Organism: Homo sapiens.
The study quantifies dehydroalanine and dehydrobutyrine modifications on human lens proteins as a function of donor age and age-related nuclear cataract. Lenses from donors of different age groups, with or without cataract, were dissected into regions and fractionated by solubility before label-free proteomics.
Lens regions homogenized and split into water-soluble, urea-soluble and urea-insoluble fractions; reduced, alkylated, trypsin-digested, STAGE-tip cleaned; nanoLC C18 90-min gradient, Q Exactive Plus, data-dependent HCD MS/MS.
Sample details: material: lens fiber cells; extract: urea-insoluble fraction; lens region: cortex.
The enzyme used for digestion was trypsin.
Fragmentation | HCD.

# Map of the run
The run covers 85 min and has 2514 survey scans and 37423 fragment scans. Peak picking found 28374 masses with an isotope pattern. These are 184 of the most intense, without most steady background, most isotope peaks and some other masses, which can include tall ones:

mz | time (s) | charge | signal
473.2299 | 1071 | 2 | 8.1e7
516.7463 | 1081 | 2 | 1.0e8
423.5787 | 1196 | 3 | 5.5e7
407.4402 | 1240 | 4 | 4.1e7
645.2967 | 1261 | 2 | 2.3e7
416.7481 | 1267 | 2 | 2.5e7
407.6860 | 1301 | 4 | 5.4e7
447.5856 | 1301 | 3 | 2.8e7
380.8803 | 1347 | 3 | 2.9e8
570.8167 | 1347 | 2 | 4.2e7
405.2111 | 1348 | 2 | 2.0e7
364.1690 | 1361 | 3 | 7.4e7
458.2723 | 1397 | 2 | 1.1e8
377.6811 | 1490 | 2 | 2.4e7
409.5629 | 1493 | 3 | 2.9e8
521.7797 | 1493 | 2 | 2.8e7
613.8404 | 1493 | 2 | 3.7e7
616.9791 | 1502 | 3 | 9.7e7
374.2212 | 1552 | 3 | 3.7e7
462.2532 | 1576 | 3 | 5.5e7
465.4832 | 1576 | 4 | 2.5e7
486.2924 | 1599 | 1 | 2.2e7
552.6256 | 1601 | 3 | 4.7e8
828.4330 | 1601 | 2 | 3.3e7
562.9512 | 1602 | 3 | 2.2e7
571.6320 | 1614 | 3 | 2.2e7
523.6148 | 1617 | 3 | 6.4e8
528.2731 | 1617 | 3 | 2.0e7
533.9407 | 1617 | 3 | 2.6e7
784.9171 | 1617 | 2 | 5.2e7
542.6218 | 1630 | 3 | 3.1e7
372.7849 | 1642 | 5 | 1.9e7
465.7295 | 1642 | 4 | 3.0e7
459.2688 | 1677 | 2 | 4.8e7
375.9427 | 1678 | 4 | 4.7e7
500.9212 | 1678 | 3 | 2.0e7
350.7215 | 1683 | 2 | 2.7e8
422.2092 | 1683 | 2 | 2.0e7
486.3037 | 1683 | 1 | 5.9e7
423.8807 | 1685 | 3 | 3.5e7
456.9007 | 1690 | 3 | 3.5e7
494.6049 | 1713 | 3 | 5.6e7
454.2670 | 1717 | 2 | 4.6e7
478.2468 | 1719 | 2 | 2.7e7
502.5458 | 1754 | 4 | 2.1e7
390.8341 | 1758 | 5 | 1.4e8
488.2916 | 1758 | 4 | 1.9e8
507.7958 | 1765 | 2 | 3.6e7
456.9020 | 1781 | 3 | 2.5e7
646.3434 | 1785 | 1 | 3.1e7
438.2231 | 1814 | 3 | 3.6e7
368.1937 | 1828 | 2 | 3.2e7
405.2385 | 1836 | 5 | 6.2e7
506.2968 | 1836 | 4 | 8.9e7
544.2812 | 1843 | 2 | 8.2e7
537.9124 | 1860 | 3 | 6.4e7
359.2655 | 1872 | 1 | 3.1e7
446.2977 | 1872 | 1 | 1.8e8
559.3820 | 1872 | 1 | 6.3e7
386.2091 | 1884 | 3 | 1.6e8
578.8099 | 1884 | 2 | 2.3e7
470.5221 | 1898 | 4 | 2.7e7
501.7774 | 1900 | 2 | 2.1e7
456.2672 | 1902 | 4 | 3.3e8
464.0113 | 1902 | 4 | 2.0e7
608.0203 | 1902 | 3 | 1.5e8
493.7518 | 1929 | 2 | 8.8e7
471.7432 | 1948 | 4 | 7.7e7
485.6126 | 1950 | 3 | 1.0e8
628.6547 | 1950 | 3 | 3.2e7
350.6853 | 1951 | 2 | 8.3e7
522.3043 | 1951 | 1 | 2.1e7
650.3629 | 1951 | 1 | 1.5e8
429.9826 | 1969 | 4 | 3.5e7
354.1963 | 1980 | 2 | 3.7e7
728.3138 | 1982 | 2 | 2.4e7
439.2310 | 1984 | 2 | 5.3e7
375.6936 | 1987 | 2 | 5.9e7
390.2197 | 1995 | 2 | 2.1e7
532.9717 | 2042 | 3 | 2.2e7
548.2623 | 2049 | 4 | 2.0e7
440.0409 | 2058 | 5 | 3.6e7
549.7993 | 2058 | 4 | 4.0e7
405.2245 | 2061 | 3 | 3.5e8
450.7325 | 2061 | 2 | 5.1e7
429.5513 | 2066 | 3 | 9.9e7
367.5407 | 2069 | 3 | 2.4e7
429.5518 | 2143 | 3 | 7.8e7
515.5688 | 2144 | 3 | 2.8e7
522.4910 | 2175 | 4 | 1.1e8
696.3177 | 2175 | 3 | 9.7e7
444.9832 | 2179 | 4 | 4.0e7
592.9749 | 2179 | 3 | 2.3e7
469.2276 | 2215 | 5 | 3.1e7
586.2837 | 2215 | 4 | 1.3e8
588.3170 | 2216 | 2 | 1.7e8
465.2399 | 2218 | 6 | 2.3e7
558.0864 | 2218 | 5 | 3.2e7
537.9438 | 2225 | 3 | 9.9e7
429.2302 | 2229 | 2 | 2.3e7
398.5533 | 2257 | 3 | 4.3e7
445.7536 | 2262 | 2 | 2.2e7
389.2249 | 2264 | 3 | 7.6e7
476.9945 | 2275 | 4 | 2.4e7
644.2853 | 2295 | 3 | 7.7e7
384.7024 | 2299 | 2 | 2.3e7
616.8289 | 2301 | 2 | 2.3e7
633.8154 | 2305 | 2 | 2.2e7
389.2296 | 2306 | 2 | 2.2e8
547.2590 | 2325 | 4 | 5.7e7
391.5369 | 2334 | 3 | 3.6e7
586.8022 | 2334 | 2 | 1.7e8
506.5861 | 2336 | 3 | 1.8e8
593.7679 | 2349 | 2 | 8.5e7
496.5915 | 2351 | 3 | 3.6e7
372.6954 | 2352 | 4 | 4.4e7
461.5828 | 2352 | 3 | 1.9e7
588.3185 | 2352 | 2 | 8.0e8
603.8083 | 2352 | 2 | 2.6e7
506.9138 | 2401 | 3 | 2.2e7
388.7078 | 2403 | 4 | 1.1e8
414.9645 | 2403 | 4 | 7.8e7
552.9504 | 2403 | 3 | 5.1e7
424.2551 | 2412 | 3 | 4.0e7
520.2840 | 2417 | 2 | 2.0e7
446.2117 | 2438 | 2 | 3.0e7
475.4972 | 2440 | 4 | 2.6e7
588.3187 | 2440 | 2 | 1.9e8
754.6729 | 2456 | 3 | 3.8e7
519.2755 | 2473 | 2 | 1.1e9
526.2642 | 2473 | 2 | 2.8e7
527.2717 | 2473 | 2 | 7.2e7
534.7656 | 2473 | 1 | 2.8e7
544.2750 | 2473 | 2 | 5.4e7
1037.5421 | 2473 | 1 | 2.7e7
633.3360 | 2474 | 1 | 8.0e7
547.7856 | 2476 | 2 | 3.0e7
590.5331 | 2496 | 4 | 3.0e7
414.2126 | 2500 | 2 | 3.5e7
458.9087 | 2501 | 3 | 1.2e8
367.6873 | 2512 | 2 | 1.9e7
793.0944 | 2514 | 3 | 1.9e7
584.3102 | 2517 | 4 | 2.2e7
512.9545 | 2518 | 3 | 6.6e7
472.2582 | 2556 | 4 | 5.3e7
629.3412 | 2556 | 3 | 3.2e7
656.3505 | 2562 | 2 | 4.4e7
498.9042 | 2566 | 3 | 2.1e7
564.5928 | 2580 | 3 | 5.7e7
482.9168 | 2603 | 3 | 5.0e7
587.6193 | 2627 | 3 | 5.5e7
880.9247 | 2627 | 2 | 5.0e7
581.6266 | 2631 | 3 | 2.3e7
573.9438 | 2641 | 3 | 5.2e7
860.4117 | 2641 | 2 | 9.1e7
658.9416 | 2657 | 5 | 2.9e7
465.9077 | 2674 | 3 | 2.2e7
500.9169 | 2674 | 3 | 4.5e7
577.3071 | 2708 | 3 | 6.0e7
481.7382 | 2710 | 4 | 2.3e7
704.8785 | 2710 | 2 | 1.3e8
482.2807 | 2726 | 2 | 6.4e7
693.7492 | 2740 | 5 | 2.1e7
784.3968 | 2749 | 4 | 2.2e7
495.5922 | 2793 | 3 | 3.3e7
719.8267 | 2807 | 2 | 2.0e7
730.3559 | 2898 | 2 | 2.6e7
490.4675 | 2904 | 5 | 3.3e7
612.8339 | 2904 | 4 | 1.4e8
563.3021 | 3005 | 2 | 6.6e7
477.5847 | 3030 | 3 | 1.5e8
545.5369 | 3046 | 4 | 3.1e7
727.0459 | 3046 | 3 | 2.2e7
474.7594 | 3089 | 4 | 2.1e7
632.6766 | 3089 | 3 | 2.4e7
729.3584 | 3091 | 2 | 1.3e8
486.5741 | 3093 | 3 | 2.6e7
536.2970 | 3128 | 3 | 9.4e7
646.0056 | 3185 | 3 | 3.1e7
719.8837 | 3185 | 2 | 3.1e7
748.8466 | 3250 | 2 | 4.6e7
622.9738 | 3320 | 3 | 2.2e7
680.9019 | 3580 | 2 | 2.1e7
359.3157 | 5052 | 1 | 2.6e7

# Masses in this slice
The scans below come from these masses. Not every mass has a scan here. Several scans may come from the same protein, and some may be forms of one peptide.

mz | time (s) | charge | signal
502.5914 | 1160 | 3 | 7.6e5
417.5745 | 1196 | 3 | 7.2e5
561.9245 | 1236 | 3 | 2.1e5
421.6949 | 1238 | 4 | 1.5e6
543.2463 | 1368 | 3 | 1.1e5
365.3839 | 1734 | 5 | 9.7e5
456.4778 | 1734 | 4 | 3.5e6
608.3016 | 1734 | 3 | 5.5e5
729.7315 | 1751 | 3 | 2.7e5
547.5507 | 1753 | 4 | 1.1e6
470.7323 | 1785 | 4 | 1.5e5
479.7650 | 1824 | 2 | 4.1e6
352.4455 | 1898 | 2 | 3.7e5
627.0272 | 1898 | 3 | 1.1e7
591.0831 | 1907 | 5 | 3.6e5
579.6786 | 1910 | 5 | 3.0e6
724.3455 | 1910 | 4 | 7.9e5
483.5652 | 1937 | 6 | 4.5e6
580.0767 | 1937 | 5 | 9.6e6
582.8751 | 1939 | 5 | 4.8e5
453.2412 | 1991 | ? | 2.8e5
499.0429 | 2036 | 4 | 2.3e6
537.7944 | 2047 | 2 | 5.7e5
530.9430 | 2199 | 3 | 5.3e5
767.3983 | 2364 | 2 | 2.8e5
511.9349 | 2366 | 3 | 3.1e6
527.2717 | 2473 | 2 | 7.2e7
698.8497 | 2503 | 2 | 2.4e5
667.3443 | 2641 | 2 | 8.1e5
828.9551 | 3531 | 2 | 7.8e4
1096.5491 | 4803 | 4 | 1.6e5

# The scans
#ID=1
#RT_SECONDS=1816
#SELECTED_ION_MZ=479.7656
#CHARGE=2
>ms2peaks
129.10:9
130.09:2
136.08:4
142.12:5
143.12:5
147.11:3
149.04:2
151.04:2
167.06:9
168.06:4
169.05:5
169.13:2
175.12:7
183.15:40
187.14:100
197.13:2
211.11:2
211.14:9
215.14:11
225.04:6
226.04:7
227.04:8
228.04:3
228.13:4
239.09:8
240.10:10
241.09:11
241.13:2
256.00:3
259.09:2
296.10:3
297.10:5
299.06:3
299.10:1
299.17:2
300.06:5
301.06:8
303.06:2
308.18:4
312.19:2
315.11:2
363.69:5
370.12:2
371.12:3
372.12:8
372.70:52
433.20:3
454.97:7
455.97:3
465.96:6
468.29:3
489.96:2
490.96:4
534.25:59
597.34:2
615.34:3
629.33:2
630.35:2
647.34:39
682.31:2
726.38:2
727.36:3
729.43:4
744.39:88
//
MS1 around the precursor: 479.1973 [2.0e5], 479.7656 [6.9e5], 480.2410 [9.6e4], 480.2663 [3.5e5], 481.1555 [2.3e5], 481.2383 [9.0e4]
Sequence: TIPITREE [probable]
Protein: Alpha-crystallin B chain (CRYAB, P02511)
Fragment matches:
| m/z | ion |
|---|---|
| 187.14 | a2 |
| 744.39 | y6 |
| 534.25 | y4 |
| 372.70 | y6++ |
| 183.15 | int IP-CO |
| 647.34 | y5 |
| 215.14 | b2 |
| 211.14 | int IP |
| 363.69 | y6-H2O++ |
| 727.36 | y6-NH3 |
| 468.29 | int PITR |
| 433.20 | y3 |
| 597.34 | int PITRE |
| 629.33 | y5-H2O |
| 259.09 | y2-H2O |
| 197.13 | b2-H2O |
| 312.19 | b3 |
| 726.38 | y6-H2O |

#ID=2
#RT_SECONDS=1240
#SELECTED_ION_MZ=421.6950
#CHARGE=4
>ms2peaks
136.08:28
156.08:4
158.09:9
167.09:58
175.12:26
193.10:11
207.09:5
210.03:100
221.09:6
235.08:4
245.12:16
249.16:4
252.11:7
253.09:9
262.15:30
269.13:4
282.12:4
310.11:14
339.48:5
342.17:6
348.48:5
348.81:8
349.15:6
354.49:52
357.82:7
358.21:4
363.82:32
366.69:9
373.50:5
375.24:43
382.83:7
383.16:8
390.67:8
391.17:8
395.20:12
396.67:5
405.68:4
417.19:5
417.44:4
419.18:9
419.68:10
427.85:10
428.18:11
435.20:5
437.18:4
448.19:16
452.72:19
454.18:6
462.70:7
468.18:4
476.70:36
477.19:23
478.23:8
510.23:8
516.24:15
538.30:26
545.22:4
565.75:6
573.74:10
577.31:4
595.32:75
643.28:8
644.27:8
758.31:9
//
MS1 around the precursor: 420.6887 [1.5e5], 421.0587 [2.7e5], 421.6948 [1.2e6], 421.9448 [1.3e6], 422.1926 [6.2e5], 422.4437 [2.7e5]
Sequence: HNERQDDH[Carbamidomethyl]GYISR [uncertain] or HNERQDD[Carbamidomethyl]HGYISR [outside chance]
Same sequence; the site is what is uncertain.
Protein: Alpha-crystallin A chain (CRYAA, P02489), if the peptide is right
Fragment matches (top candidate):
| m/z | ion |
|---|---|
| 595.32 | y5 |
| 375.24 | y3 |
| 363.82 | b8+++ |
| 262.15 | y2 |
| 136.08 | immonium Y |
| 538.30 | y4 |
| 175.12 | y1 |
| 452.72 | y7++ |
| 448.19 | b7++ |
| 245.12 | y2-NH3 |
| 516.24 | y12+++ |
| 310.11 | int DH[Carbamidomethyl] |
| 395.20 | y6++ |
| 193.10 | int GY-CO |
| 573.74 | b9++ |
| 158.09 | y1-NH3 |
| 510.23 | y8++ |
| 390.67 | b6++ |
| 383.16 | b9+++ iso1 |
| 478.23 | y11+++ |
| 382.83 | b9+++ |
| 252.11 | b2 |
| 565.75 | y9-NH3++ |
| 221.09 | int GY |
| 417.19 | p-H2O++++ |
| 545.22 | b8++ |
| 417.44 | p-NH3++++ |
| 282.12 | int DH[Carbamidomethyl]-CO |
| 235.08 | b2-NH3 |
| 437.18 | b10+++ |
| 358.21 | y3-NH3 |
| 577.31 | y5-H2O |
| 269.13 | b4++ |

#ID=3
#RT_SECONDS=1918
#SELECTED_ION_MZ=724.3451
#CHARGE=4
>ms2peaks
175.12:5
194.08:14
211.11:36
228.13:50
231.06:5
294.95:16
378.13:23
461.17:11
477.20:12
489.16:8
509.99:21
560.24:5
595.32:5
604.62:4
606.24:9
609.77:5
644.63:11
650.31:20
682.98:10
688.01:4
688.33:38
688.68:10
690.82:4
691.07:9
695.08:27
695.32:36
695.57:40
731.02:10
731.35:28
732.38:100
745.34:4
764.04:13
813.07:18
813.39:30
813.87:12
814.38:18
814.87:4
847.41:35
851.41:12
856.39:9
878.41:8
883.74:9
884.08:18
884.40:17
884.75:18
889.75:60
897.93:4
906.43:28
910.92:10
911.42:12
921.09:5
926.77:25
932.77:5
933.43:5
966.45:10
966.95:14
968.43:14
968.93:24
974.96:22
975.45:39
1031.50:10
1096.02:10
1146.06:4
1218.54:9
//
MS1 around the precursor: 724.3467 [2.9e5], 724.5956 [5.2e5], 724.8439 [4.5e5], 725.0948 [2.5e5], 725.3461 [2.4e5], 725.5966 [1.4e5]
Sequence: VQDDFVEIHGKHNERQDDHGYISR [secure]
Protein: Alpha-crystallin A chain (CRYAA, P02489)
Fragment matches:
| m/z | ion |
|---|---|
| 732.38 | y6 |
| 889.75 | y22+++ |
| 228.13 | b2 |
| 975.45 | y16++ iso1 |
| 688.33 | y11++ |
| 211.11 | b2-NH3 |
| 847.41 | y7 |
| 906.43 | y15++ |
| 378.13 | int DDF |
| 974.96 | y16++ |
| 650.31 | y16+++ |
| 813.07 | y20+++ |
| 814.38 | y13++ iso1 |
| 966.95 | y16-NH3++ iso1 |
| 764.04 | y19+++ |
| 851.41 | y21+++ |
| 813.87 | y13++ |
| 477.20 | int DDFV |
| 1031.50 | y17++ |
| 966.45 | y16-NH3++ |
| 731.02 | y18+++ |
| 1096.02 | y18++ |
| 878.41 | b22+++ |
| 595.32 | y5 |
| 175.12 | y1 |
| 231.06 | int DD |
| 688.01 | y17+++ |
| 604.62 | y15+++ |
| 745.34 | y12++ |

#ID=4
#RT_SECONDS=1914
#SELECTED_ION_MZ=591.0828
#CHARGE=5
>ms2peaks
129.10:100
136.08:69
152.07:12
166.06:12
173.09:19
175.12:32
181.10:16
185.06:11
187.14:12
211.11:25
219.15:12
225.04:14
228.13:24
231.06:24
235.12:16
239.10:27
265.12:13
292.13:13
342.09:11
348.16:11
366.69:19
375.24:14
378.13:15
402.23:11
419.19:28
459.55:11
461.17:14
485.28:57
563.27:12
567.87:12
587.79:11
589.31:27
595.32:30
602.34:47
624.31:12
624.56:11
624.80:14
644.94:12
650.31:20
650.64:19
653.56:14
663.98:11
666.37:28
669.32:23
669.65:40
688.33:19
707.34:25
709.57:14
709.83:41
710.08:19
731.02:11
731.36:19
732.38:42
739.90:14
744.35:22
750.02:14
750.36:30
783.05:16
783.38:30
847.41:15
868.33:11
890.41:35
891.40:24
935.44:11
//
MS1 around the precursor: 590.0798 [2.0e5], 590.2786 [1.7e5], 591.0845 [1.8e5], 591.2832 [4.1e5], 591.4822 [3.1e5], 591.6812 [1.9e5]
Sequence: not identified

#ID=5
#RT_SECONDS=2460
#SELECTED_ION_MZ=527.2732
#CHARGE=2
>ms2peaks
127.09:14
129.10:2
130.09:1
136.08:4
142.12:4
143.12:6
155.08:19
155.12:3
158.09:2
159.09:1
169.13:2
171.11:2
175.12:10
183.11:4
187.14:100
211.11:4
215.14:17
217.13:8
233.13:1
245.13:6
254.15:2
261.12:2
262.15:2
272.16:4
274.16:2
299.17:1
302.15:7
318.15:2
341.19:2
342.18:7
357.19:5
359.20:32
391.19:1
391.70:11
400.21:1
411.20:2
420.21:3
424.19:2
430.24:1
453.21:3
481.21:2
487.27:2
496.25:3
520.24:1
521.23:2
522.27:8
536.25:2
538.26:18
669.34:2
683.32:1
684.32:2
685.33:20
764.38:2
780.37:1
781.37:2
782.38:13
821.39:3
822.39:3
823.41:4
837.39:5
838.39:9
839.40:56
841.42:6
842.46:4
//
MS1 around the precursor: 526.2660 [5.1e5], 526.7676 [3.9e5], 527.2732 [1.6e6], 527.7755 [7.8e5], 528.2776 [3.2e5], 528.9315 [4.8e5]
Sequence: TLGP[Oxidation]FYPSR [uncertain]
Protein: Alpha-crystallin A chain (CRYAA, P02489), if the peptide is right
Fragment matches:
| m/z | ion |
|---|---|
| 187.14 | a2 |
| 839.40 | y7 |
| 359.20 | y3 |
| 215.14 | b2 |
| 782.38 | y6 |
| 391.70 | y6++ |
| 175.12 | y1 |
| 522.27 | y4 |
| 342.18 | y3-NH3 |
| 143.12 | int LG-CO |
| 245.13 | y2-NH3 |
| 136.08 | immonium Y |
| 272.16 | b3 |
| 821.39 | y7-H2O |
| 822.39 | y7-NH3 |
| 420.21 | y7++ |
| 764.38 | y6-H2O |
| 262.15 | y2 |
| 158.09 | y1-NH3 |
| 318.15 | int GP[Oxidation]F |
| 669.34 | y5 |
| 254.15 | b3-H2O |
| 341.19 | y3-H2O |
| 171.11 | int LG |
| 424.19 | int P[Oxidation]FY |
| 261.12 | int P[Oxidation]F |
| 481.21 | int GP[Oxidation]FY |
| 411.20 | y7-H2O++ |
| 233.13 | int P[Oxidation]F-CO |

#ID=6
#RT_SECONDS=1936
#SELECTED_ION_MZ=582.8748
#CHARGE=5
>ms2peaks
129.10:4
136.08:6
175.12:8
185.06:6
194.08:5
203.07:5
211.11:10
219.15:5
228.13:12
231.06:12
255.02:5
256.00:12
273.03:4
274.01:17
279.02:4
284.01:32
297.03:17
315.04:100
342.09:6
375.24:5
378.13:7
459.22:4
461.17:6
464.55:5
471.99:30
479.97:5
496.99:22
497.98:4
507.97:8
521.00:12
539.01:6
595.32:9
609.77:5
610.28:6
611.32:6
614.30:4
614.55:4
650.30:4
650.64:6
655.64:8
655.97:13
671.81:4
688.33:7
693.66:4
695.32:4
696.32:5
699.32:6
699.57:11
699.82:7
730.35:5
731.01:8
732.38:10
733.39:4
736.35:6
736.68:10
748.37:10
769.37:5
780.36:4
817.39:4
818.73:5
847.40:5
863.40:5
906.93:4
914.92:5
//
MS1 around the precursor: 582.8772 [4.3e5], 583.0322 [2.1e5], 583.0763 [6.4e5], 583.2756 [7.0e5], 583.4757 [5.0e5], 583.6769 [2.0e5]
Sequence: VQDDFVEIHGKHNERQDDH[Oxidation]GYISR [outside chance] or VQDDFVEIHGKH[Oxidation]NERQDDHGYISR [outside chance] or VQDDFVEIH[Oxidation]GKHNERQDDHGYISR [outside chance]
Same sequence; the site is what is uncertain.
Protein: Alpha-crystallin A chain (CRYAA, P02489), if the peptide is right
Fragment matches (top candidate):
| m/z | ion |
|---|---|
| 655.97 | y16+++ iso1 |
| 228.13 | b2 |
| 211.11 | b2-NH3 |
| 736.68 | y18+++ iso1 |
| 748.37 | y6 |
| 595.32 | y5 |
| 655.64 | y16+++ |
| 175.12 | y1 |
| 736.35 | y18+++ |
| 136.08 | immonium Y |
| 769.37 | y19+++ |
| 696.32 | y11++ |
| 375.24 | y3 |
| 464.55 | y11+++ |
| 863.40 | y7 |

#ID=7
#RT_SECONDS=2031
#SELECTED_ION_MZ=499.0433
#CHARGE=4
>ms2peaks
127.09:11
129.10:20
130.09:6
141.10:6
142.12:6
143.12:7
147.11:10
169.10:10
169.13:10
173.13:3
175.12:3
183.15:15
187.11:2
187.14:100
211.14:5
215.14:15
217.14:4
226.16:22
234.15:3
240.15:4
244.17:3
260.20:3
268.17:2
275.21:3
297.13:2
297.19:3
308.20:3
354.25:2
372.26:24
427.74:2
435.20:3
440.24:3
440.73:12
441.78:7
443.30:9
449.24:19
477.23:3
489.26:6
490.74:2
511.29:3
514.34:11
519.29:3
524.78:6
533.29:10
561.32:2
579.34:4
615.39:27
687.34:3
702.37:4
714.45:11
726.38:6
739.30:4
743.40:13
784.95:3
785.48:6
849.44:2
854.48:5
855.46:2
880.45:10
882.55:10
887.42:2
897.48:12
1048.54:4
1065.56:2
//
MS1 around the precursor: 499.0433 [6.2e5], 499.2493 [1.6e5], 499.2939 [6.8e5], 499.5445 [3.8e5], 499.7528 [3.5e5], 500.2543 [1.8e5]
Sequence: no reliable match

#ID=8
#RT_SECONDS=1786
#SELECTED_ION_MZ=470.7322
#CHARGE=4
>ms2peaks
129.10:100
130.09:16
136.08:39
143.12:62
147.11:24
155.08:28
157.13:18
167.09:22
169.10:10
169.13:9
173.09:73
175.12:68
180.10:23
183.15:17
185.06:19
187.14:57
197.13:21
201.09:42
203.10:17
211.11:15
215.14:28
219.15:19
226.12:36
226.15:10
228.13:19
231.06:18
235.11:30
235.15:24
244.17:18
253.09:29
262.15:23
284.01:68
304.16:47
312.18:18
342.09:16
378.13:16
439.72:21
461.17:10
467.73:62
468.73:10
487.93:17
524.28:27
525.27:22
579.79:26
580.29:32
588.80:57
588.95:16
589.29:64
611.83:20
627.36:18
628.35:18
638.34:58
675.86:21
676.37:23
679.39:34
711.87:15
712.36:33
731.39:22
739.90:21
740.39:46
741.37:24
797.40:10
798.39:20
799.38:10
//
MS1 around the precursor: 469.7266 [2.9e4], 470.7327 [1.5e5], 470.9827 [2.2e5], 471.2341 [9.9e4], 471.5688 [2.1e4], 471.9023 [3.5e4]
Sequence: VQDDFVEIH[Carbamidomethyl]GKHNER [uncertain] or VQDDFVEIHGKH[Carbamidomethyl]NER [outside chance] or VQDDFVEIHGK[Carbamidomethyl]HNER [outside chance]
Same sequence; the site is what is uncertain.
Protein: Alpha-crystallin A chain (CRYAA, P02489), if the peptide is right
Fragment matches (top candidate):
| m/z | ion |
|---|---|
| 175.12 | y1 |
| 467.73 | y7++ |
| 638.34 | y10++ |
| 588.80 | y9++ |
| 304.16 | y2 |
| 740.39 | y6 |
| 580.29 | y9-NH3++ |
| 524.28 | y8++ |
| 579.79 | y9-H2O++ |
| 228.13 | b2 |
| 378.13 | int DDF |
| 711.87 | y11++ |
| 211.11 | b2-NH3 |

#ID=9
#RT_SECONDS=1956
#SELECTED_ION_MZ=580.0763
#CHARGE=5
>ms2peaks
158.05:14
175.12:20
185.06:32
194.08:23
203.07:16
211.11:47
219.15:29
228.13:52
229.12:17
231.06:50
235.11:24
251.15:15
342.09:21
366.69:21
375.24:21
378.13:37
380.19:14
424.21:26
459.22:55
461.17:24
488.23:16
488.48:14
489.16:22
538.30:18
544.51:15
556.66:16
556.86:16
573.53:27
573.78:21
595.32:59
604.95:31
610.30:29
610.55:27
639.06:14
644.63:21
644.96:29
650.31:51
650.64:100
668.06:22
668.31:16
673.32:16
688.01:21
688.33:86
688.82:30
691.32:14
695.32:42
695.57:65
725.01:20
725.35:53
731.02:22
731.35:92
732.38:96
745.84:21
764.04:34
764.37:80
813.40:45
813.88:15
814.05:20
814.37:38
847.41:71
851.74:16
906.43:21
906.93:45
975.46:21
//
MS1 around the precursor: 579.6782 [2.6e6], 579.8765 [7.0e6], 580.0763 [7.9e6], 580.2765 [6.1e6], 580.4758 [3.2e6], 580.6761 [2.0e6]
Sequence: VQDDFVEIHGKHN[Deamidated]ERQDDHGYISR selected as M+1 [probable]
Protein: Alpha-crystallin A chain (CRYAA, P02489)
Fragment matches:
| m/z | ion |
|---|---|
| 650.64 | y16+++ |
| 732.38 | y6 |
| 731.35 | y18+++ |
| 688.33 | y11++ |
| 764.37 | y19+++ |
| 847.41 | y7 |
| 595.32 | y5 |
| 459.22 | y11+++ |
| 228.13 | b2 |
| 231.06 | int DD |
| 211.11 | b2-NH3 |
| 906.93 | y15++ |
| 813.40 | y20+++ |
| 814.37 | y13++ |
| 378.13 | int DDF |
| 604.95 | y15+++ |
| 424.21 | y7++ |
| 366.69 | y6++ |
| 375.24 | y3 |
| 975.46 | y16++ |
| 745.84 | y12++ |
| 175.12 | y1 |
| 538.30 | y4 |
| 229.12 | int VE |
| 851.74 | y21+++ |
| 203.07 | int DD-CO |
| 251.15 | int IH |
| 380.19 | int EIH |

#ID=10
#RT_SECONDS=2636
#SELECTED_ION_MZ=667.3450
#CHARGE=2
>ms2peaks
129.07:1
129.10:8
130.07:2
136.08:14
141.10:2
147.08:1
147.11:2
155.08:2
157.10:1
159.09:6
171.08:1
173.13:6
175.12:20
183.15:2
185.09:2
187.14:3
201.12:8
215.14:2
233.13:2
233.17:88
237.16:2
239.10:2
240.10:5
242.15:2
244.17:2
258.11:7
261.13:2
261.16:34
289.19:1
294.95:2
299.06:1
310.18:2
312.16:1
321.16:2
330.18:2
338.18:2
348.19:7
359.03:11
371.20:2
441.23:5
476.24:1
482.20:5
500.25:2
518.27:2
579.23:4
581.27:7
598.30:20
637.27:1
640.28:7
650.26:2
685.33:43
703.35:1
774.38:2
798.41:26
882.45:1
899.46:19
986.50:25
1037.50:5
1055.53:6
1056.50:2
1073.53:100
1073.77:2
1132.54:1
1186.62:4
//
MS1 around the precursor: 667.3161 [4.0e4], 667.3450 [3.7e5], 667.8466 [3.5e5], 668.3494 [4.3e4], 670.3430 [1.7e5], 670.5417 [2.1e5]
Sequence: FLSSTISPYYR [secure]
Protein: Alpha-crystallin A chain (CRYAA, P02489)
Fragment matches:
| m/z | ion |
|---|---|
| 1073.53 | y9 |
| 233.17 | a2 |
| 685.33 | y5 |
| 261.16 | b2 |
| 798.41 | y6 |
| 986.50 | y8 |
| 175.12 | y1 |
| 598.30 | y4 |
| 899.46 | y7 |
| 136.08 | immonium Y |
| 201.12 | int LS |
| 348.19 | b3 |
| 581.27 | y4-NH3 |
| 173.13 | int LS-CO |
| 441.23 | y7-H2O++ |
| 1186.62 | y10 |
| 187.14 | int TI-CO |
| 215.14 | int TI |
| 321.16 | y2-NH3 |
| 338.18 | y2 |
| 185.09 | int SP |
| 1056.50 | y9-NH3 |
| 330.18 | b3-H2O |
| 518.27 | b5-H2O |
| 157.10 | int SP-CO |

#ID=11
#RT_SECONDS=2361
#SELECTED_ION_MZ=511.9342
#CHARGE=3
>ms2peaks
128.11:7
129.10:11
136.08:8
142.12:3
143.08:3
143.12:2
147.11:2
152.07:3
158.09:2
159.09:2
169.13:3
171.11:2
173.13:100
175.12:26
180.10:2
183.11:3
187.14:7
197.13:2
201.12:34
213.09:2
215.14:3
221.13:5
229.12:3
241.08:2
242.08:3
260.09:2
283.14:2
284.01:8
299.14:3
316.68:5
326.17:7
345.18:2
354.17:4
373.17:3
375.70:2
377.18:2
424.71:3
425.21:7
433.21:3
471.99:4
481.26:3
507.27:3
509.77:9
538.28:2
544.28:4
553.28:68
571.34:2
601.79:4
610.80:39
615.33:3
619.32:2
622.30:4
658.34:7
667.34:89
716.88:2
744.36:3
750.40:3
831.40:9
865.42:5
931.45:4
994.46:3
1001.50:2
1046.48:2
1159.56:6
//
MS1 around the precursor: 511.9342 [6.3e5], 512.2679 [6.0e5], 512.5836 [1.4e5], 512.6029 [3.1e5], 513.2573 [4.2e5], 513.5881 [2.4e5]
Sequence: TVLDSGISEVRSDR [secure]
Protein: Alpha-crystallin A chain (CRYAA, P02489)
Fragment matches:
| m/z | ion |
|---|---|
| 173.13 | a2 |
| 667.34 | y12++ |
| 553.28 | y10++ |
| 610.80 | y11++ |
| 201.12 | b2 |
| 175.12 | y1 |
| 831.40 | y7-NH3 |
| 509.77 | y9++ |
| 658.34 | y12-H2O++ |
| 316.68 | y5++ |
| 544.28 | y10-H2O++ |
| 601.79 | y11-H2O++ |
| 481.26 | y8++ |
| 229.12 | int LD |
| 424.71 | y7++ |
| 242.08 | int DSG-H2O |
| 744.36 | y6-NH3 |
| 183.11 | b2-H2O |
| 615.33 | y5-NH3 |
| 373.17 | int LDSG |
| 716.88 | y13++ |
| 171.11 | int GI |
| 345.18 | int SGIS |
| 377.18 | y3 |
| 260.09 | int DSG |
| 143.12 | int GI-CO |
| 158.09 | y1-NH3 |

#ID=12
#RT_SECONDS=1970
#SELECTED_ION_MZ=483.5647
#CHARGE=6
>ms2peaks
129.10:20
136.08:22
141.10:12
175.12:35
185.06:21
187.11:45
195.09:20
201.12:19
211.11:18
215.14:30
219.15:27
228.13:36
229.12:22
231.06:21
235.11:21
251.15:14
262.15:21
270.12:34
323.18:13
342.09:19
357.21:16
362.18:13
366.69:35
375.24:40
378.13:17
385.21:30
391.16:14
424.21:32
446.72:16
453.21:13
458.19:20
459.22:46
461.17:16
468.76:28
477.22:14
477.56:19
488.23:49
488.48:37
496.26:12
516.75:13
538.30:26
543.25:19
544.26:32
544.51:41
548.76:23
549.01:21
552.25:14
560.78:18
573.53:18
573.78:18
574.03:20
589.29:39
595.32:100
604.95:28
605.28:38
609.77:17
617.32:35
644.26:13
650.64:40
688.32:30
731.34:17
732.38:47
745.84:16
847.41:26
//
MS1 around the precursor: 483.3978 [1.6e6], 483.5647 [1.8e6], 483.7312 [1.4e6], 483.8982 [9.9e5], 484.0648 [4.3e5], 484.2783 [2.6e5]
Sequence: VQDDFVEIHGKHN[Deamidated]ERQDDHGYISR selected as M+1 [probable]
Protein: Alpha-crystallin A chain (CRYAA, P02489)
Fragment matches:
| m/z | ion |
|---|---|
| 595.32 | y5 |
| 732.38 | y6 |
| 459.22 | y11+++ |
| 650.64 | y16+++ |
| 375.24 | y3 |
| 228.13 | b2 |
| 366.69 | y6++ |
| 175.12 | y1 |
| 424.21 | y7++ |
| 688.32 | y11++ |
| 604.95 | y15+++ |
| 538.30 | y4 |
| 847.41 | y7 |
| 136.08 | immonium Y |
| 262.15 | y2 |
| 458.19 | b4 |
| 543.25 | y13+++ |
| 211.11 | b2-NH3 |
| 378.13 | int DDF |
| 731.34 | y18+++ |
| 745.84 | y12++ |
| 323.18 | int HGK |

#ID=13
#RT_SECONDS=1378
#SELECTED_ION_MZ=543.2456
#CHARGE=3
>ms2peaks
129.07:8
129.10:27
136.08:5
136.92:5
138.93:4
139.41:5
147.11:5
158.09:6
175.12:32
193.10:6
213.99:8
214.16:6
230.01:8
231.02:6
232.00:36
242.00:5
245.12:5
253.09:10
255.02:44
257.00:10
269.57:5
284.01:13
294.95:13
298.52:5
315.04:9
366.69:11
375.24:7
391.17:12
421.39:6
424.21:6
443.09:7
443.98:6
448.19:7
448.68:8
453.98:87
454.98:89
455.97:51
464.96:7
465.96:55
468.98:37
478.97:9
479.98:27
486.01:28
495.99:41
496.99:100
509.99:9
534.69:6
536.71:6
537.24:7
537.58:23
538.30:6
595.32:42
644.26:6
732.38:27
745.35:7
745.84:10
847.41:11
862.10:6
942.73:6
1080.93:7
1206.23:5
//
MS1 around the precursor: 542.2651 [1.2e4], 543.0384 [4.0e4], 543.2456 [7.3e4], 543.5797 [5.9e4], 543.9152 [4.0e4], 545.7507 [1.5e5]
Compared with scan 3, this peptide measures about 1266.64 Da lighter. The peaks in common include that scan's y1, y5, y6 and y7.
Sequence: HN[Deamidated]ERQDDHGYISR [probable]
Protein: Alpha-crystallin A chain (CRYAA, P02489)
Fragment matches:
| m/z | ion |
|---|---|
| 595.32 | y5 |
| 175.12 | y1 |
| 732.38 | y6 |
| 537.58 | p-NH3+++ |
| 391.17 | b6++ |
| 366.69 | y6++ |
| 847.41 | y7 |
| 745.84 | y12++ |
| 253.09 | b2 |
| 448.68 | b7++ |
| 537.24 | p-H2O+++ |
| 375.24 | y3 |
| 536.71 | b9-H2O++ |
| 538.30 | y4 |
| 158.09 | y1-NH3 |
| 424.21 | y7++ |
| 245.12 | y2-NH3 |
| 136.08 | immonium Y |

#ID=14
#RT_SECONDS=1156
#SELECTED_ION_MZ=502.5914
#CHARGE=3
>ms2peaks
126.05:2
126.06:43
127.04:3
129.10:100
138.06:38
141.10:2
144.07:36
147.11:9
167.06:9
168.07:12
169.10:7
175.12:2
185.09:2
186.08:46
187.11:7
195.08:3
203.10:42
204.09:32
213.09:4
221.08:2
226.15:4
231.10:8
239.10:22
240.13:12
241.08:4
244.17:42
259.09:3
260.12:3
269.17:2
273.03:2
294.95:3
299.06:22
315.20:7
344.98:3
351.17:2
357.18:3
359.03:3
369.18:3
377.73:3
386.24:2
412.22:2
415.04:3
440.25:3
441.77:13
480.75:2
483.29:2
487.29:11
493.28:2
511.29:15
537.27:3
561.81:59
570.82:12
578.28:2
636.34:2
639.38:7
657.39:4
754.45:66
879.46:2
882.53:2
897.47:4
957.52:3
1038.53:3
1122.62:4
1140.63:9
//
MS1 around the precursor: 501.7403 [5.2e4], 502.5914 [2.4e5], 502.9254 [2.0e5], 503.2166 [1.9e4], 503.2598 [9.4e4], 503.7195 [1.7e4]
Sequence: EEKPAVT[Glycan:O-HexNAc1Hex1]AAPK [probable]
Protein: Alpha-crystallin B chain (CRYAB, P02511)
Fragment matches:
| m/z | ion |
|---|---|
| 129.10 | y1-H2O |
| 754.45 | y8 |
| 186.08 | HexNAc-H2O |
| 244.17 | y2 |
| 138.06 | HexNAc fragment |
| 144.07 | HexNAc fragment |
| 204.09 | HexNAc |
| 511.29 | int PAVTAA |
| 441.77 | y9++ |
| 168.07 | HexNAc-2H2O |
| 570.82 | Y0++ |
| 240.13 | int AAP |
| 487.29 | y5 |
| 1140.63 | Y0 |
| 147.11 | y1 |
| 231.10 | a2 |
| 169.10 | int PA |
| 315.20 | y3 |
| 639.38 | y7-H2O |
| 897.47 | b9 |
| 657.39 | y7 |
| 226.15 | y2-H2O |
| 241.08 | b2-H2O |
| 440.25 | int PAVTA |
| 377.73 | y8++ |
| 259.09 | b2 |
| 369.18 | b3-H2O |
| 537.27 | b5-H2O |
| 879.46 | b9-H2O |
| 141.10 | int PA-CO |
| 636.34 | b6-H2O |
| 185.09 | b3-H2O++ |
| 386.24 | y4 |

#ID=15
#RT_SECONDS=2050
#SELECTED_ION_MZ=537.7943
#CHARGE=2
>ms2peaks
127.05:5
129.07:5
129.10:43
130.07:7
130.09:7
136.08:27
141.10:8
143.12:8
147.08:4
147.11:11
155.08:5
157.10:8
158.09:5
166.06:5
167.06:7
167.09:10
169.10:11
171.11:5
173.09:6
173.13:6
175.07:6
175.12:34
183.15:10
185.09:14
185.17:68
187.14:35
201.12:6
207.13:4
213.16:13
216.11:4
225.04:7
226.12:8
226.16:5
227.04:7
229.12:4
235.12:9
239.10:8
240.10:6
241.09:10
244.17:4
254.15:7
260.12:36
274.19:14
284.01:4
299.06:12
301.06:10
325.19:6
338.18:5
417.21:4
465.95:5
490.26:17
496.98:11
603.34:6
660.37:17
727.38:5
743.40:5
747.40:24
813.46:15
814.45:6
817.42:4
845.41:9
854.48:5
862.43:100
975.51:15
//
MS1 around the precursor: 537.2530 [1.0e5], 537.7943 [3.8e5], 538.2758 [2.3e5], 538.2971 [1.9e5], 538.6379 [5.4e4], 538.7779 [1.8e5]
Sequence: VLDSGISEVR [secure]
Protein: Alpha-crystallin A chain (CRYAA, P02489)
Fragment matches:
| m/z | ion |
|---|---|
| 862.43 | y8 |
| 185.17 | a2 |
| 175.12 | y1 |
| 747.40 | y7 |
| 660.37 | y6 |
| 490.26 | y4 |
| 975.51 | y9 |
| 274.19 | y2 |
| 213.16 | b2 |
| 845.41 | y8-NH3 |
| 143.12 | int GI-CO |
| 201.12 | int IS |
| 603.34 | y5 |
| 173.13 | int IS-CO |
| 171.11 | int GI |
| 158.09 | y1-NH3 |
| 229.12 | int LD |

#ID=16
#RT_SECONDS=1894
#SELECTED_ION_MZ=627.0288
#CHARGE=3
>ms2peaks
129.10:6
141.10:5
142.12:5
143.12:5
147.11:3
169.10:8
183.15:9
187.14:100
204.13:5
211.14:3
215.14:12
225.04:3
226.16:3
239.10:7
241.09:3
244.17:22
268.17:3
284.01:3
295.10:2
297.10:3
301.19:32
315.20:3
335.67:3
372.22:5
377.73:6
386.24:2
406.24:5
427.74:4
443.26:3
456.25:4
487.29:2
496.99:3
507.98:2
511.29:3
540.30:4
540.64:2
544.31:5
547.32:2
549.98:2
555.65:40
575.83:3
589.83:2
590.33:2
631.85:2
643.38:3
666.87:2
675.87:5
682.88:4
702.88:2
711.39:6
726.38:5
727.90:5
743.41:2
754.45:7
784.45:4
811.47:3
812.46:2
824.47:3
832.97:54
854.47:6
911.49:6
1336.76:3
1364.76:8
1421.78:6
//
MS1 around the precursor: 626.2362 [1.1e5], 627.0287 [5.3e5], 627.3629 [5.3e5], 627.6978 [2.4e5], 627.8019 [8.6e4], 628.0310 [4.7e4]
Sequence: TIPITREEK[Carbamidomethyl]PAVTAAPK [uncertain] or TIPITREE[Carbamidomethyl]KPAVTAAPK [outside chance]
Same sequence; the site is what is uncertain.
Protein: Alpha-crystallin B chain (CRYAB, P02511), if the peptide is right
Fragment matches (top candidate):
| m/z | ion |
|---|---|
| 187.14 | a2 |
| 832.97 | y15++ |
| 555.65 | y15+++ |
| 244.17 | y2 |
| 215.14 | b2 |
| 183.15 | int IP-CO |
| 169.10 | int PA |
| 754.45 | y8 |
| 129.10 | y1-H2O |
| 377.73 | y8++ |
| 727.90 | y13++ |
| 406.24 | b7++ |
| 141.10 | int PA-CO |
| 726.38 | int PITREE |
| 784.45 | y14++ |
| 147.11 | y1 |
| 226.16 | y2-H2O |
| 811.47 | b7 |
| 315.20 | y3 |
| 268.17 | int PAV |
| 211.14 | int IP |
| 511.29 | int PAVTAA |
| 824.47 | y15-NH3++ |
| 590.33 | y11-H2O++ |
| 487.29 | y5 |
| 386.24 | y4 |

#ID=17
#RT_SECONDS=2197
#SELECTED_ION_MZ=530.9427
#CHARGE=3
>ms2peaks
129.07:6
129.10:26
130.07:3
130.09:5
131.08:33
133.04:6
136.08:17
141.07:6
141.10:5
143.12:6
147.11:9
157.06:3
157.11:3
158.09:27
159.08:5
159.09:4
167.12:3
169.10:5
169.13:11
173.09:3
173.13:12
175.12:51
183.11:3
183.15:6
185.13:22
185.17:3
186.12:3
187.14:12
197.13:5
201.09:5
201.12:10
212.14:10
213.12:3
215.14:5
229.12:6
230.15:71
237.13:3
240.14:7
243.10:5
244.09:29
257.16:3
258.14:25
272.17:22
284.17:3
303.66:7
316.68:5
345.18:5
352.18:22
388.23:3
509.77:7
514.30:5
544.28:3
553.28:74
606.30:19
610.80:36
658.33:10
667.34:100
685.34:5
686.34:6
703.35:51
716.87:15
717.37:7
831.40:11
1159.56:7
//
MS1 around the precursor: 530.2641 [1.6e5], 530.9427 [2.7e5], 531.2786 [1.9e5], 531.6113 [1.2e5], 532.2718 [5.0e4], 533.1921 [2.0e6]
Compared with scan 11, the neutral mass is about 57.03 Da heavier. The peaks in common include scan 11's y1, y5++, y9++, y10++, y11++, y12++ and y13++. Moved by the same mass: scan 11's b2 to 258.14.
Sequence: [Carbamidomethyl]-TVLDSGISEVRSDR [probable]
Protein: Alpha-crystallin A chain (CRYAA, P02489)
Fragment matches:
| m/z | ion |
|---|---|
| 667.34 | y12++ |
| 553.28 | y10++ |
| 230.15 | a2 |
| 175.12 | y1 |
| 610.80 | y11++ |
| 131.08 | a1 |
| 158.09 | y1-NH3 |
| 258.14 | b2 |
| 716.87 | y13++ |
| 173.13 | int IS-CO |
| 831.40 | y7-NH3 |
| 201.12 | int IS |
| 658.33 | y12-H2O++ |
| 240.14 | b2-H2O |
| 509.77 | y9++ |
| 229.12 | int LD |
| 345.18 | int SGIS |
| 159.08 | b1 |
| 316.68 | y5++ |
| 183.11 | int IS-H2O |
| 544.28 | y10-H2O++ |
| 157.11 | y1-H2O |

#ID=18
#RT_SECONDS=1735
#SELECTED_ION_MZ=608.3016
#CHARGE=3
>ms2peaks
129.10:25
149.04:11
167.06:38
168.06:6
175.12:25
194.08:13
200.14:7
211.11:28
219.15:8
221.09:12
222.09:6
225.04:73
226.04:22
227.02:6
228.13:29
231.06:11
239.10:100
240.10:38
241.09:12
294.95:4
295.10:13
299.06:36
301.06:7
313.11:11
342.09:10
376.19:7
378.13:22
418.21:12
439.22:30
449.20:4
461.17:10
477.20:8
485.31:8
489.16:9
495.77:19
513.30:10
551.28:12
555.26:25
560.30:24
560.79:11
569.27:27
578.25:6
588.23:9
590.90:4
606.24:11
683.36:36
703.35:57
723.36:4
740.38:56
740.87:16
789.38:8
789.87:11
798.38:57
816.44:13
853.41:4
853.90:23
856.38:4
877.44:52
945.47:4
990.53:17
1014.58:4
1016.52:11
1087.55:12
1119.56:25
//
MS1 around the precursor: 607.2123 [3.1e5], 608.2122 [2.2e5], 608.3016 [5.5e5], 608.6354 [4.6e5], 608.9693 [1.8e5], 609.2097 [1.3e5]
Relative to scan 3, the neutral mass is about 1071.47 Da lighter. Shared peaks include that scan's b2 and y1. Shifted by that mass, divided by the ion's charge: scan 3's y16++ to 439.22 (y7++ here), y17++ to 495.77 (y8++ here).
Sequence: VQDDFVEIHGKHNER [secure]
Protein: Alpha-crystallin A chain (CRYAA, P02489)
Fragment matches:
| m/z | ion |
|---|---|
| 703.35 | b12++ |
| 798.38 | y13++ |
| 740.38 | y6 |
| 877.44 | y7 |
| 683.36 | y5 |
| 439.22 | y7++ |
| 228.13 | b2 |
| 211.11 | b2-NH3 |
| 555.26 | y4 |
| 1119.56 | y9 |
| 175.12 | y1 |
| 853.90 | y14-NH3++ |
| 378.13 | int DDF |
| 495.77 | y8++ |
| 990.53 | y8 |
| 740.87 | y12++ |
| 418.21 | y3 |
| 551.28 | y9-H2O++ |
| 789.87 | y13-NH3++ |
| 231.06 | int DD |
| 588.23 | b5-NH3 |
| 789.38 | y13-H2O++ |
| 477.20 | int DDFV |
| 376.19 | int FVE |
| 200.14 | a2 |
| 723.36 | y6-NH3 |
| 853.41 | y14-H2O++ |

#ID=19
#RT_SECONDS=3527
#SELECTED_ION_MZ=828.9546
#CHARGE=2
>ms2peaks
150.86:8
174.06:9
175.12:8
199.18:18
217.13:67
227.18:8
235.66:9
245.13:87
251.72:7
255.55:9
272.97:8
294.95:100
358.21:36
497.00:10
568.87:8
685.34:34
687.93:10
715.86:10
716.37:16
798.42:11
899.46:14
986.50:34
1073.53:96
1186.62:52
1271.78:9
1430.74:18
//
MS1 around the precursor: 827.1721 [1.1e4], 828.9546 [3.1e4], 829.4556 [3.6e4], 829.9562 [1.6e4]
Against scan 10, the neutral mass is about 323.22 Da heavier. Shared peaks include scan 10's y1, y5, y6, y7, y8, y9 and y10.
Sequence: LLPFLSSTISPYYR [secure]
Protein: Alpha-crystallin A chain (CRYAA, P02489)
Fragment matches:
| m/z | ion |
|---|---|
| 1073.53 | y9 |
| 245.13 | int PF |
| 217.13 | int PF-CO |
| 1186.62 | y10 |
| 358.21 | int LPF |
| 986.50 | y8 |
| 685.34 | y5 |
| 199.18 | a2 |
| 1430.74 | y12 |
| 899.46 | y7 |
| 798.42 | y6 |
| 227.18 | b2 |
| 175.12 | y1 |

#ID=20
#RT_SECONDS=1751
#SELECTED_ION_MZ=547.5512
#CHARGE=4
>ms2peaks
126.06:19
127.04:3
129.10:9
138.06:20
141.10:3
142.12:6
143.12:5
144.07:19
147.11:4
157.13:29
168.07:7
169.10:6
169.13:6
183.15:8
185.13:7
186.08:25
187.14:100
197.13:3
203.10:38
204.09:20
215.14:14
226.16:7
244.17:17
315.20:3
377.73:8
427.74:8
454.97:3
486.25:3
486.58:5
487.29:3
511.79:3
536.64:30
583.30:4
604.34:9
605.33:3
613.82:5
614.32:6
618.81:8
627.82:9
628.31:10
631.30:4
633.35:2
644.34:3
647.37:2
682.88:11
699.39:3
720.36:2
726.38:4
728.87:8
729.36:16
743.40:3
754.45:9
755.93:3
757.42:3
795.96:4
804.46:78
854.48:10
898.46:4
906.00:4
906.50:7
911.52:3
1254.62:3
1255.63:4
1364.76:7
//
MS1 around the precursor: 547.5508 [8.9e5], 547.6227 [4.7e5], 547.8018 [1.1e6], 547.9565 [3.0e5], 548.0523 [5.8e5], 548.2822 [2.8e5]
Sequence: TIPITREEKPAVTAAPK with O-linked sugar of composition HexNAc1Hex1 (+365.132 Da) (unlocalised) [probable]
Protein: Alpha-crystallin B chain (CRYAB, P02511)
Fragment matches:
| m/z | ion |
|---|---|
| 187.14 | a2 |
| 804.46 | y15++ |
| 536.64 | y15+++ |
| 186.08 | HexNAc-H2O |
| 204.09 | HexNAc |
| 138.06 | HexNAc fragment |
| 144.07 | HexNAc fragment |
| 244.17 | y2 |
| 215.14 | b2 |
| 754.45 | y8 |
| 129.10 | y1-H2O |
| 377.73 | y8++ |
| 168.07 | HexNAc-2H2O |
| 226.16 | y2-H2O |
| 169.10 | int PA |
| 726.38 | int PITREE |
| 147.11 | y1 |
| 487.29 | y5 |
| 315.20 | y3 |
| 755.93 | y14++ |
| 141.10 | int PA-CO |
| 699.39 | y13++ |
| 911.52 | Y0++ |
| 197.13 | b2-H2O |

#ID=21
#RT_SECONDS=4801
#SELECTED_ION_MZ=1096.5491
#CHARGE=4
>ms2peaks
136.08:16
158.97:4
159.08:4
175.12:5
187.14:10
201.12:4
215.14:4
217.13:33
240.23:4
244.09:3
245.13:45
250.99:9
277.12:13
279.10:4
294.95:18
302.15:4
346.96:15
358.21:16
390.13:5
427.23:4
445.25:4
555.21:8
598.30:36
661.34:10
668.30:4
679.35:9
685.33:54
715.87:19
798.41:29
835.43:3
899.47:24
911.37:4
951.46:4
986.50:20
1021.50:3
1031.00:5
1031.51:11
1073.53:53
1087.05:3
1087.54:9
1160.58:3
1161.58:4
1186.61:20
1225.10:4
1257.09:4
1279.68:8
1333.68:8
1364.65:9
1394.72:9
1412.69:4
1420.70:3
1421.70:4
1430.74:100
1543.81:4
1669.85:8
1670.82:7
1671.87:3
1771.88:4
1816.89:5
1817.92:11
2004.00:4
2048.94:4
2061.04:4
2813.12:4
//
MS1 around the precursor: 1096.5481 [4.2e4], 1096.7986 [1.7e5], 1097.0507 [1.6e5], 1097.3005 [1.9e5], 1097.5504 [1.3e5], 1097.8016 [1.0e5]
Relative to scan 19, this peptide measures about 2726.27 Da heavier. The peaks in common include scan 19's y1, y5, y6, y7, y8, y9, y10 and y12.
Sequence: TLGPFYPSRLFDQFFGEGLFEYDLLPFLSSTISPYYR [secure]
Protein: Alpha-crystallin A chain (CRYAA, P02489)
Fragment matches:
| m/z | ion |
|---|---|
| 1430.74 | y12 |
| 685.33 | y5 |
| 1073.53 | y9 |
| 245.13 | int PF |
| 598.30 | y4 |
| 217.13 | int PF-CO |
| 798.41 | y6 |
| 899.47 | y7 |
| 1186.61 | y10 |
| 986.50 | y8 |
| 715.87 | y12++ |
| 358.21 | int LPF |
| 136.08 | immonium Y |
| 277.12 | int FE |
| 661.34 | b6-H2O |
| 187.14 | a2 |
| 679.35 | b6 |
| 1394.72 | b12 |
| 1333.68 | y11 |
| 1279.68 | b11 |
| 1669.85 | b14 |
| 555.21 | int FEYD |
| 175.12 | y1 |
| 1816.89 | b15 |
| 279.10 | int YD |
| 445.25 | int PFLS |
| 201.12 | int LS |
| 215.14 | b2 |
| 668.30 | y5-NH3 |
| 302.15 | int GPF |
| 1543.81 | y13 |
| 1225.10 | b21++ |
| 1160.58 | b20++ |
| 244.09 | int DQ |
| 1087.05 | b19++ |
| 835.43 | b14++ |
| 1420.70 | b24++ |
| 1021.50 | b18-H2O++ |

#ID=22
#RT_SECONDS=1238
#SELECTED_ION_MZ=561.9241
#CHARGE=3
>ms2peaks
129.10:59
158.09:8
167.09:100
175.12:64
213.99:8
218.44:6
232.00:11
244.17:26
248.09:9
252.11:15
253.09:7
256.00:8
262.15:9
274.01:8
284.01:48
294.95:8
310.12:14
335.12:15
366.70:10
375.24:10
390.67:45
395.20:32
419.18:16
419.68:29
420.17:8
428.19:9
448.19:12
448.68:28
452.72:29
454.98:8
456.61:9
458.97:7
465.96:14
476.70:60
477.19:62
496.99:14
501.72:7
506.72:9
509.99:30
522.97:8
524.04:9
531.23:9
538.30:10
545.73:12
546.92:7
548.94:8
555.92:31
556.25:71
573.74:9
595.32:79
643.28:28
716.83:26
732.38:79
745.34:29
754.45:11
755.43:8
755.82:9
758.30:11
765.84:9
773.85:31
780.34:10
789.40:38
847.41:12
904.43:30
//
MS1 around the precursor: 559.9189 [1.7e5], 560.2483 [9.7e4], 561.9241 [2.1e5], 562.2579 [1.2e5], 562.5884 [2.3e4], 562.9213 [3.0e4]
Against scan 13, this peptide measures about 56.04 Da heavier. Shared peaks include scan 13's y1, y3, y4 and y5. Shifted by that mass, divided by the ion's charge: that scan's y12++ to 773.85.
Sequence: HNERQDDH[Carbamidomethyl]GYISR [uncertain] or HNERQDD[Carbamidomethyl]HGYISR [outside chance]
Same sequence; the site is what is uncertain.
Protein: Alpha-crystallin A chain (CRYAA, P02489), if the peptide is right
Fragment matches (top candidate):
| m/z | ion |
|---|---|
| 595.32 | y5 |
| 556.25 | p-NH3+++ |
| 175.12 | y1 |
| 390.67 | b6++ |
| 789.40 | y6 |
| 395.20 | y6++ |
| 773.85 | y12++ |
| 555.92 | p-H2O+++ |
| 904.43 | y7 |
| 452.72 | y7++ |
| 716.83 | y11++ |
| 252.11 | b2 |
| 448.19 | b7++ |
| 780.34 | b6 |
| 538.30 | y4 |
| 375.24 | y3 |
| 262.15 | y2 |
| 573.74 | b9++ |
| 158.09 | y1-NH3 |
| 501.72 | y8-NH3++ |

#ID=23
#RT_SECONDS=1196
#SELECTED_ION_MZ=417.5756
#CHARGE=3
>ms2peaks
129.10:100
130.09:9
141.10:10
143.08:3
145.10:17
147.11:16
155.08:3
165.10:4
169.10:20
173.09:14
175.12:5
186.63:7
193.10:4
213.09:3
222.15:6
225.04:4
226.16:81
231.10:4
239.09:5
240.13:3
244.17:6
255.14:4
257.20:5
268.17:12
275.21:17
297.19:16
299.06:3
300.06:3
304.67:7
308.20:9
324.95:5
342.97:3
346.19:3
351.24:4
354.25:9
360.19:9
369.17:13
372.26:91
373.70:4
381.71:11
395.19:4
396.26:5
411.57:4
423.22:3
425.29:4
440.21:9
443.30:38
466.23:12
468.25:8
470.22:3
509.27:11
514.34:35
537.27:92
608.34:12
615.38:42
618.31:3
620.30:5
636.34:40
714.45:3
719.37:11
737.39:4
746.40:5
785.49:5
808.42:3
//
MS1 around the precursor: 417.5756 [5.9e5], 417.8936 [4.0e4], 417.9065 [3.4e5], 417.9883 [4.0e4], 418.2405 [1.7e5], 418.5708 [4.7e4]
Sequence: EE[Dehydrated]KPAVTAAPKK [uncertain] or E[Dehydrated]EKPAVTAAPKK [uncertain]
Same sequence; the site is what is uncertain.
Protein: Alpha-crystallin B chain (CRYAB, P02511)
Fragment matches (top candidate):
| m/z | ion |
|---|---|
| 129.10 | y1-H2O |
| 537.27 | b5 |
| 372.26 | y3 |
| 226.16 | int KP |
| 615.38 | y6 |
| 636.34 | b6 |
| 443.30 | y4 |
| 514.34 | y5 |
| 169.10 | int PA |
| 275.21 | y2 |
| 145.10 | int TA-CO |
| 147.11 | y1 |
| 297.19 | int KPA |
| 173.09 | int TA |
| 369.17 | b3 |
| 608.34 | a6 |
| 466.23 | b4 |
| 268.17 | int PAV |
| 719.37 | b7-H2O |
| 509.27 | a5 |
| 141.10 | int PA-CO |
| 308.20 | y6++ |
| 130.09 | y1-NH3 |
| 360.19 | b7-H2O++ |
| 354.25 | y3-H2O |
| 186.63 | y3++ |
| 222.15 | y4++ |
| 257.20 | y2-H2O |
| 396.26 | int KPAV |
| 785.49 | y8 |
| 737.39 | b7 |
| 411.57 | p-H2O+++ |
| 425.29 | y4-H2O |
| 808.42 | b8 |
| 240.13 | int E[Dehydrated]K |
| 143.08 | int AA |
| 213.09 | a2 |
| 155.08 | int TA-H2O |
| 714.45 | y7 |

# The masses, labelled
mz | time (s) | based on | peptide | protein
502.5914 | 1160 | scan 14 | EEKPAVT[Glycan:O-HexNAc1Hex1]AAPK | CRYAB
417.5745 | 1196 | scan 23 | EE[Dehydrated]KPAVTAAPKK (site uncertain) | CRYAB
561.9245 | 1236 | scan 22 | HNERQDDH[Carbamidomethyl]GYISR (uncertain) | CRYAA, if the peptide is right
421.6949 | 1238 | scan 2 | HNERQDDH[Carbamidomethyl]GYISR (only a guess) | CRYAA, if the peptide is right
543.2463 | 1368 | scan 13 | HN[Deamidated]ERQDDHGYISR | CRYAA
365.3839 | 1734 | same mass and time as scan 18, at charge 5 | VQDDFVEIHGKHNER | CRYAA
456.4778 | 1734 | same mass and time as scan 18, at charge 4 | VQDDFVEIHGKHNER | CRYAA
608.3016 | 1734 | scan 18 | VQDDFVEIHGKHNER | CRYAA
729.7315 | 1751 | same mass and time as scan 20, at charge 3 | TIPITREEKPAVTAAPK with O-linked sugar of composition HexNAc1Hex1 (+365.132 Da) (unlocalised) | CRYAB
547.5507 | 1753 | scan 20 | TIPITREEKPAVTAAPK + O-linked sugar of composition HexNAc1Hex1 (+365.132 Da) (site open) | CRYAB
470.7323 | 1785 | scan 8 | VQDDFVEIH[Carbamidomethyl]GKHNER (only a guess) | CRYAA, if the peptide is right
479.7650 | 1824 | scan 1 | TIPITREE | CRYAB
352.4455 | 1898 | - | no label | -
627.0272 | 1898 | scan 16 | TIPITREEK[Carbamidomethyl]PAVTAAPK (only a guess) | CRYAB, if the peptide is right
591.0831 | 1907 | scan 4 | no label | -
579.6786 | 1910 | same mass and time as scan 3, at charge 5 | VQDDFVEIHGKHNERQDDHGYISR | CRYAA
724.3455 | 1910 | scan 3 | VQDDFVEIHGKHNERQDDHGYISR | CRYAA
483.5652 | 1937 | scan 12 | VQDDFVEIHGKHN[Deamidated]ERQDDHGYISR selected as M+1 | CRYAA
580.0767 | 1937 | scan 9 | VQDDFVEIHGKHN[Deamidated]ERQDDHGYISR selected as M+1 | CRYAA
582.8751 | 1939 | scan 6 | VQDDFVEIHGKHNERQDDH[Oxidation]GYISR (only a guess) | CRYAA, if the peptide is right
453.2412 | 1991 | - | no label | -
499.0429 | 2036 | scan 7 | no label | -
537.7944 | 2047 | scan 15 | VLDSGISEVR | CRYAA
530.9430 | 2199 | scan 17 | [Carbamidomethyl]-TVLDSGISEVRSDR | CRYAA
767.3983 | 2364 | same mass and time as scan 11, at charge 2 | TVLDSGISEVRSDR | CRYAA
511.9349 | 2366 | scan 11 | TVLDSGISEVRSDR | CRYAA
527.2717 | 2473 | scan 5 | TLGP[Oxidation]FYPSR (only a guess) | CRYAA, if the peptide is right
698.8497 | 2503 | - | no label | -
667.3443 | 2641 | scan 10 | FLSSTISPYYR | CRYAA
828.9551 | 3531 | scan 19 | LLPFLSSTISPYYR | CRYAA
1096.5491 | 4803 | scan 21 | TLGPFYPSRLFDQFFGEGLFEYDLLPFLSSTISPYYR | CRYAA

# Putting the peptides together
- Scans 1, 14, 20 and 23: 4 peptides of Alpha-crystallin B chain (CRYAB, P02511). These scans cover residues 158-175 of its 175 residues. Scan 16 may belong here too.
- Scans 3, 9, 10, 11, 12, 13, 15, 17, 18, 19 and 21: 8 peptides of Alpha-crystallin A chain (CRYAA, P02489). These scans cover residues 13-49, 55-68 and 89-112 of its 173 residues. Scans 2, 5, 6, 8 and 22 may belong here too.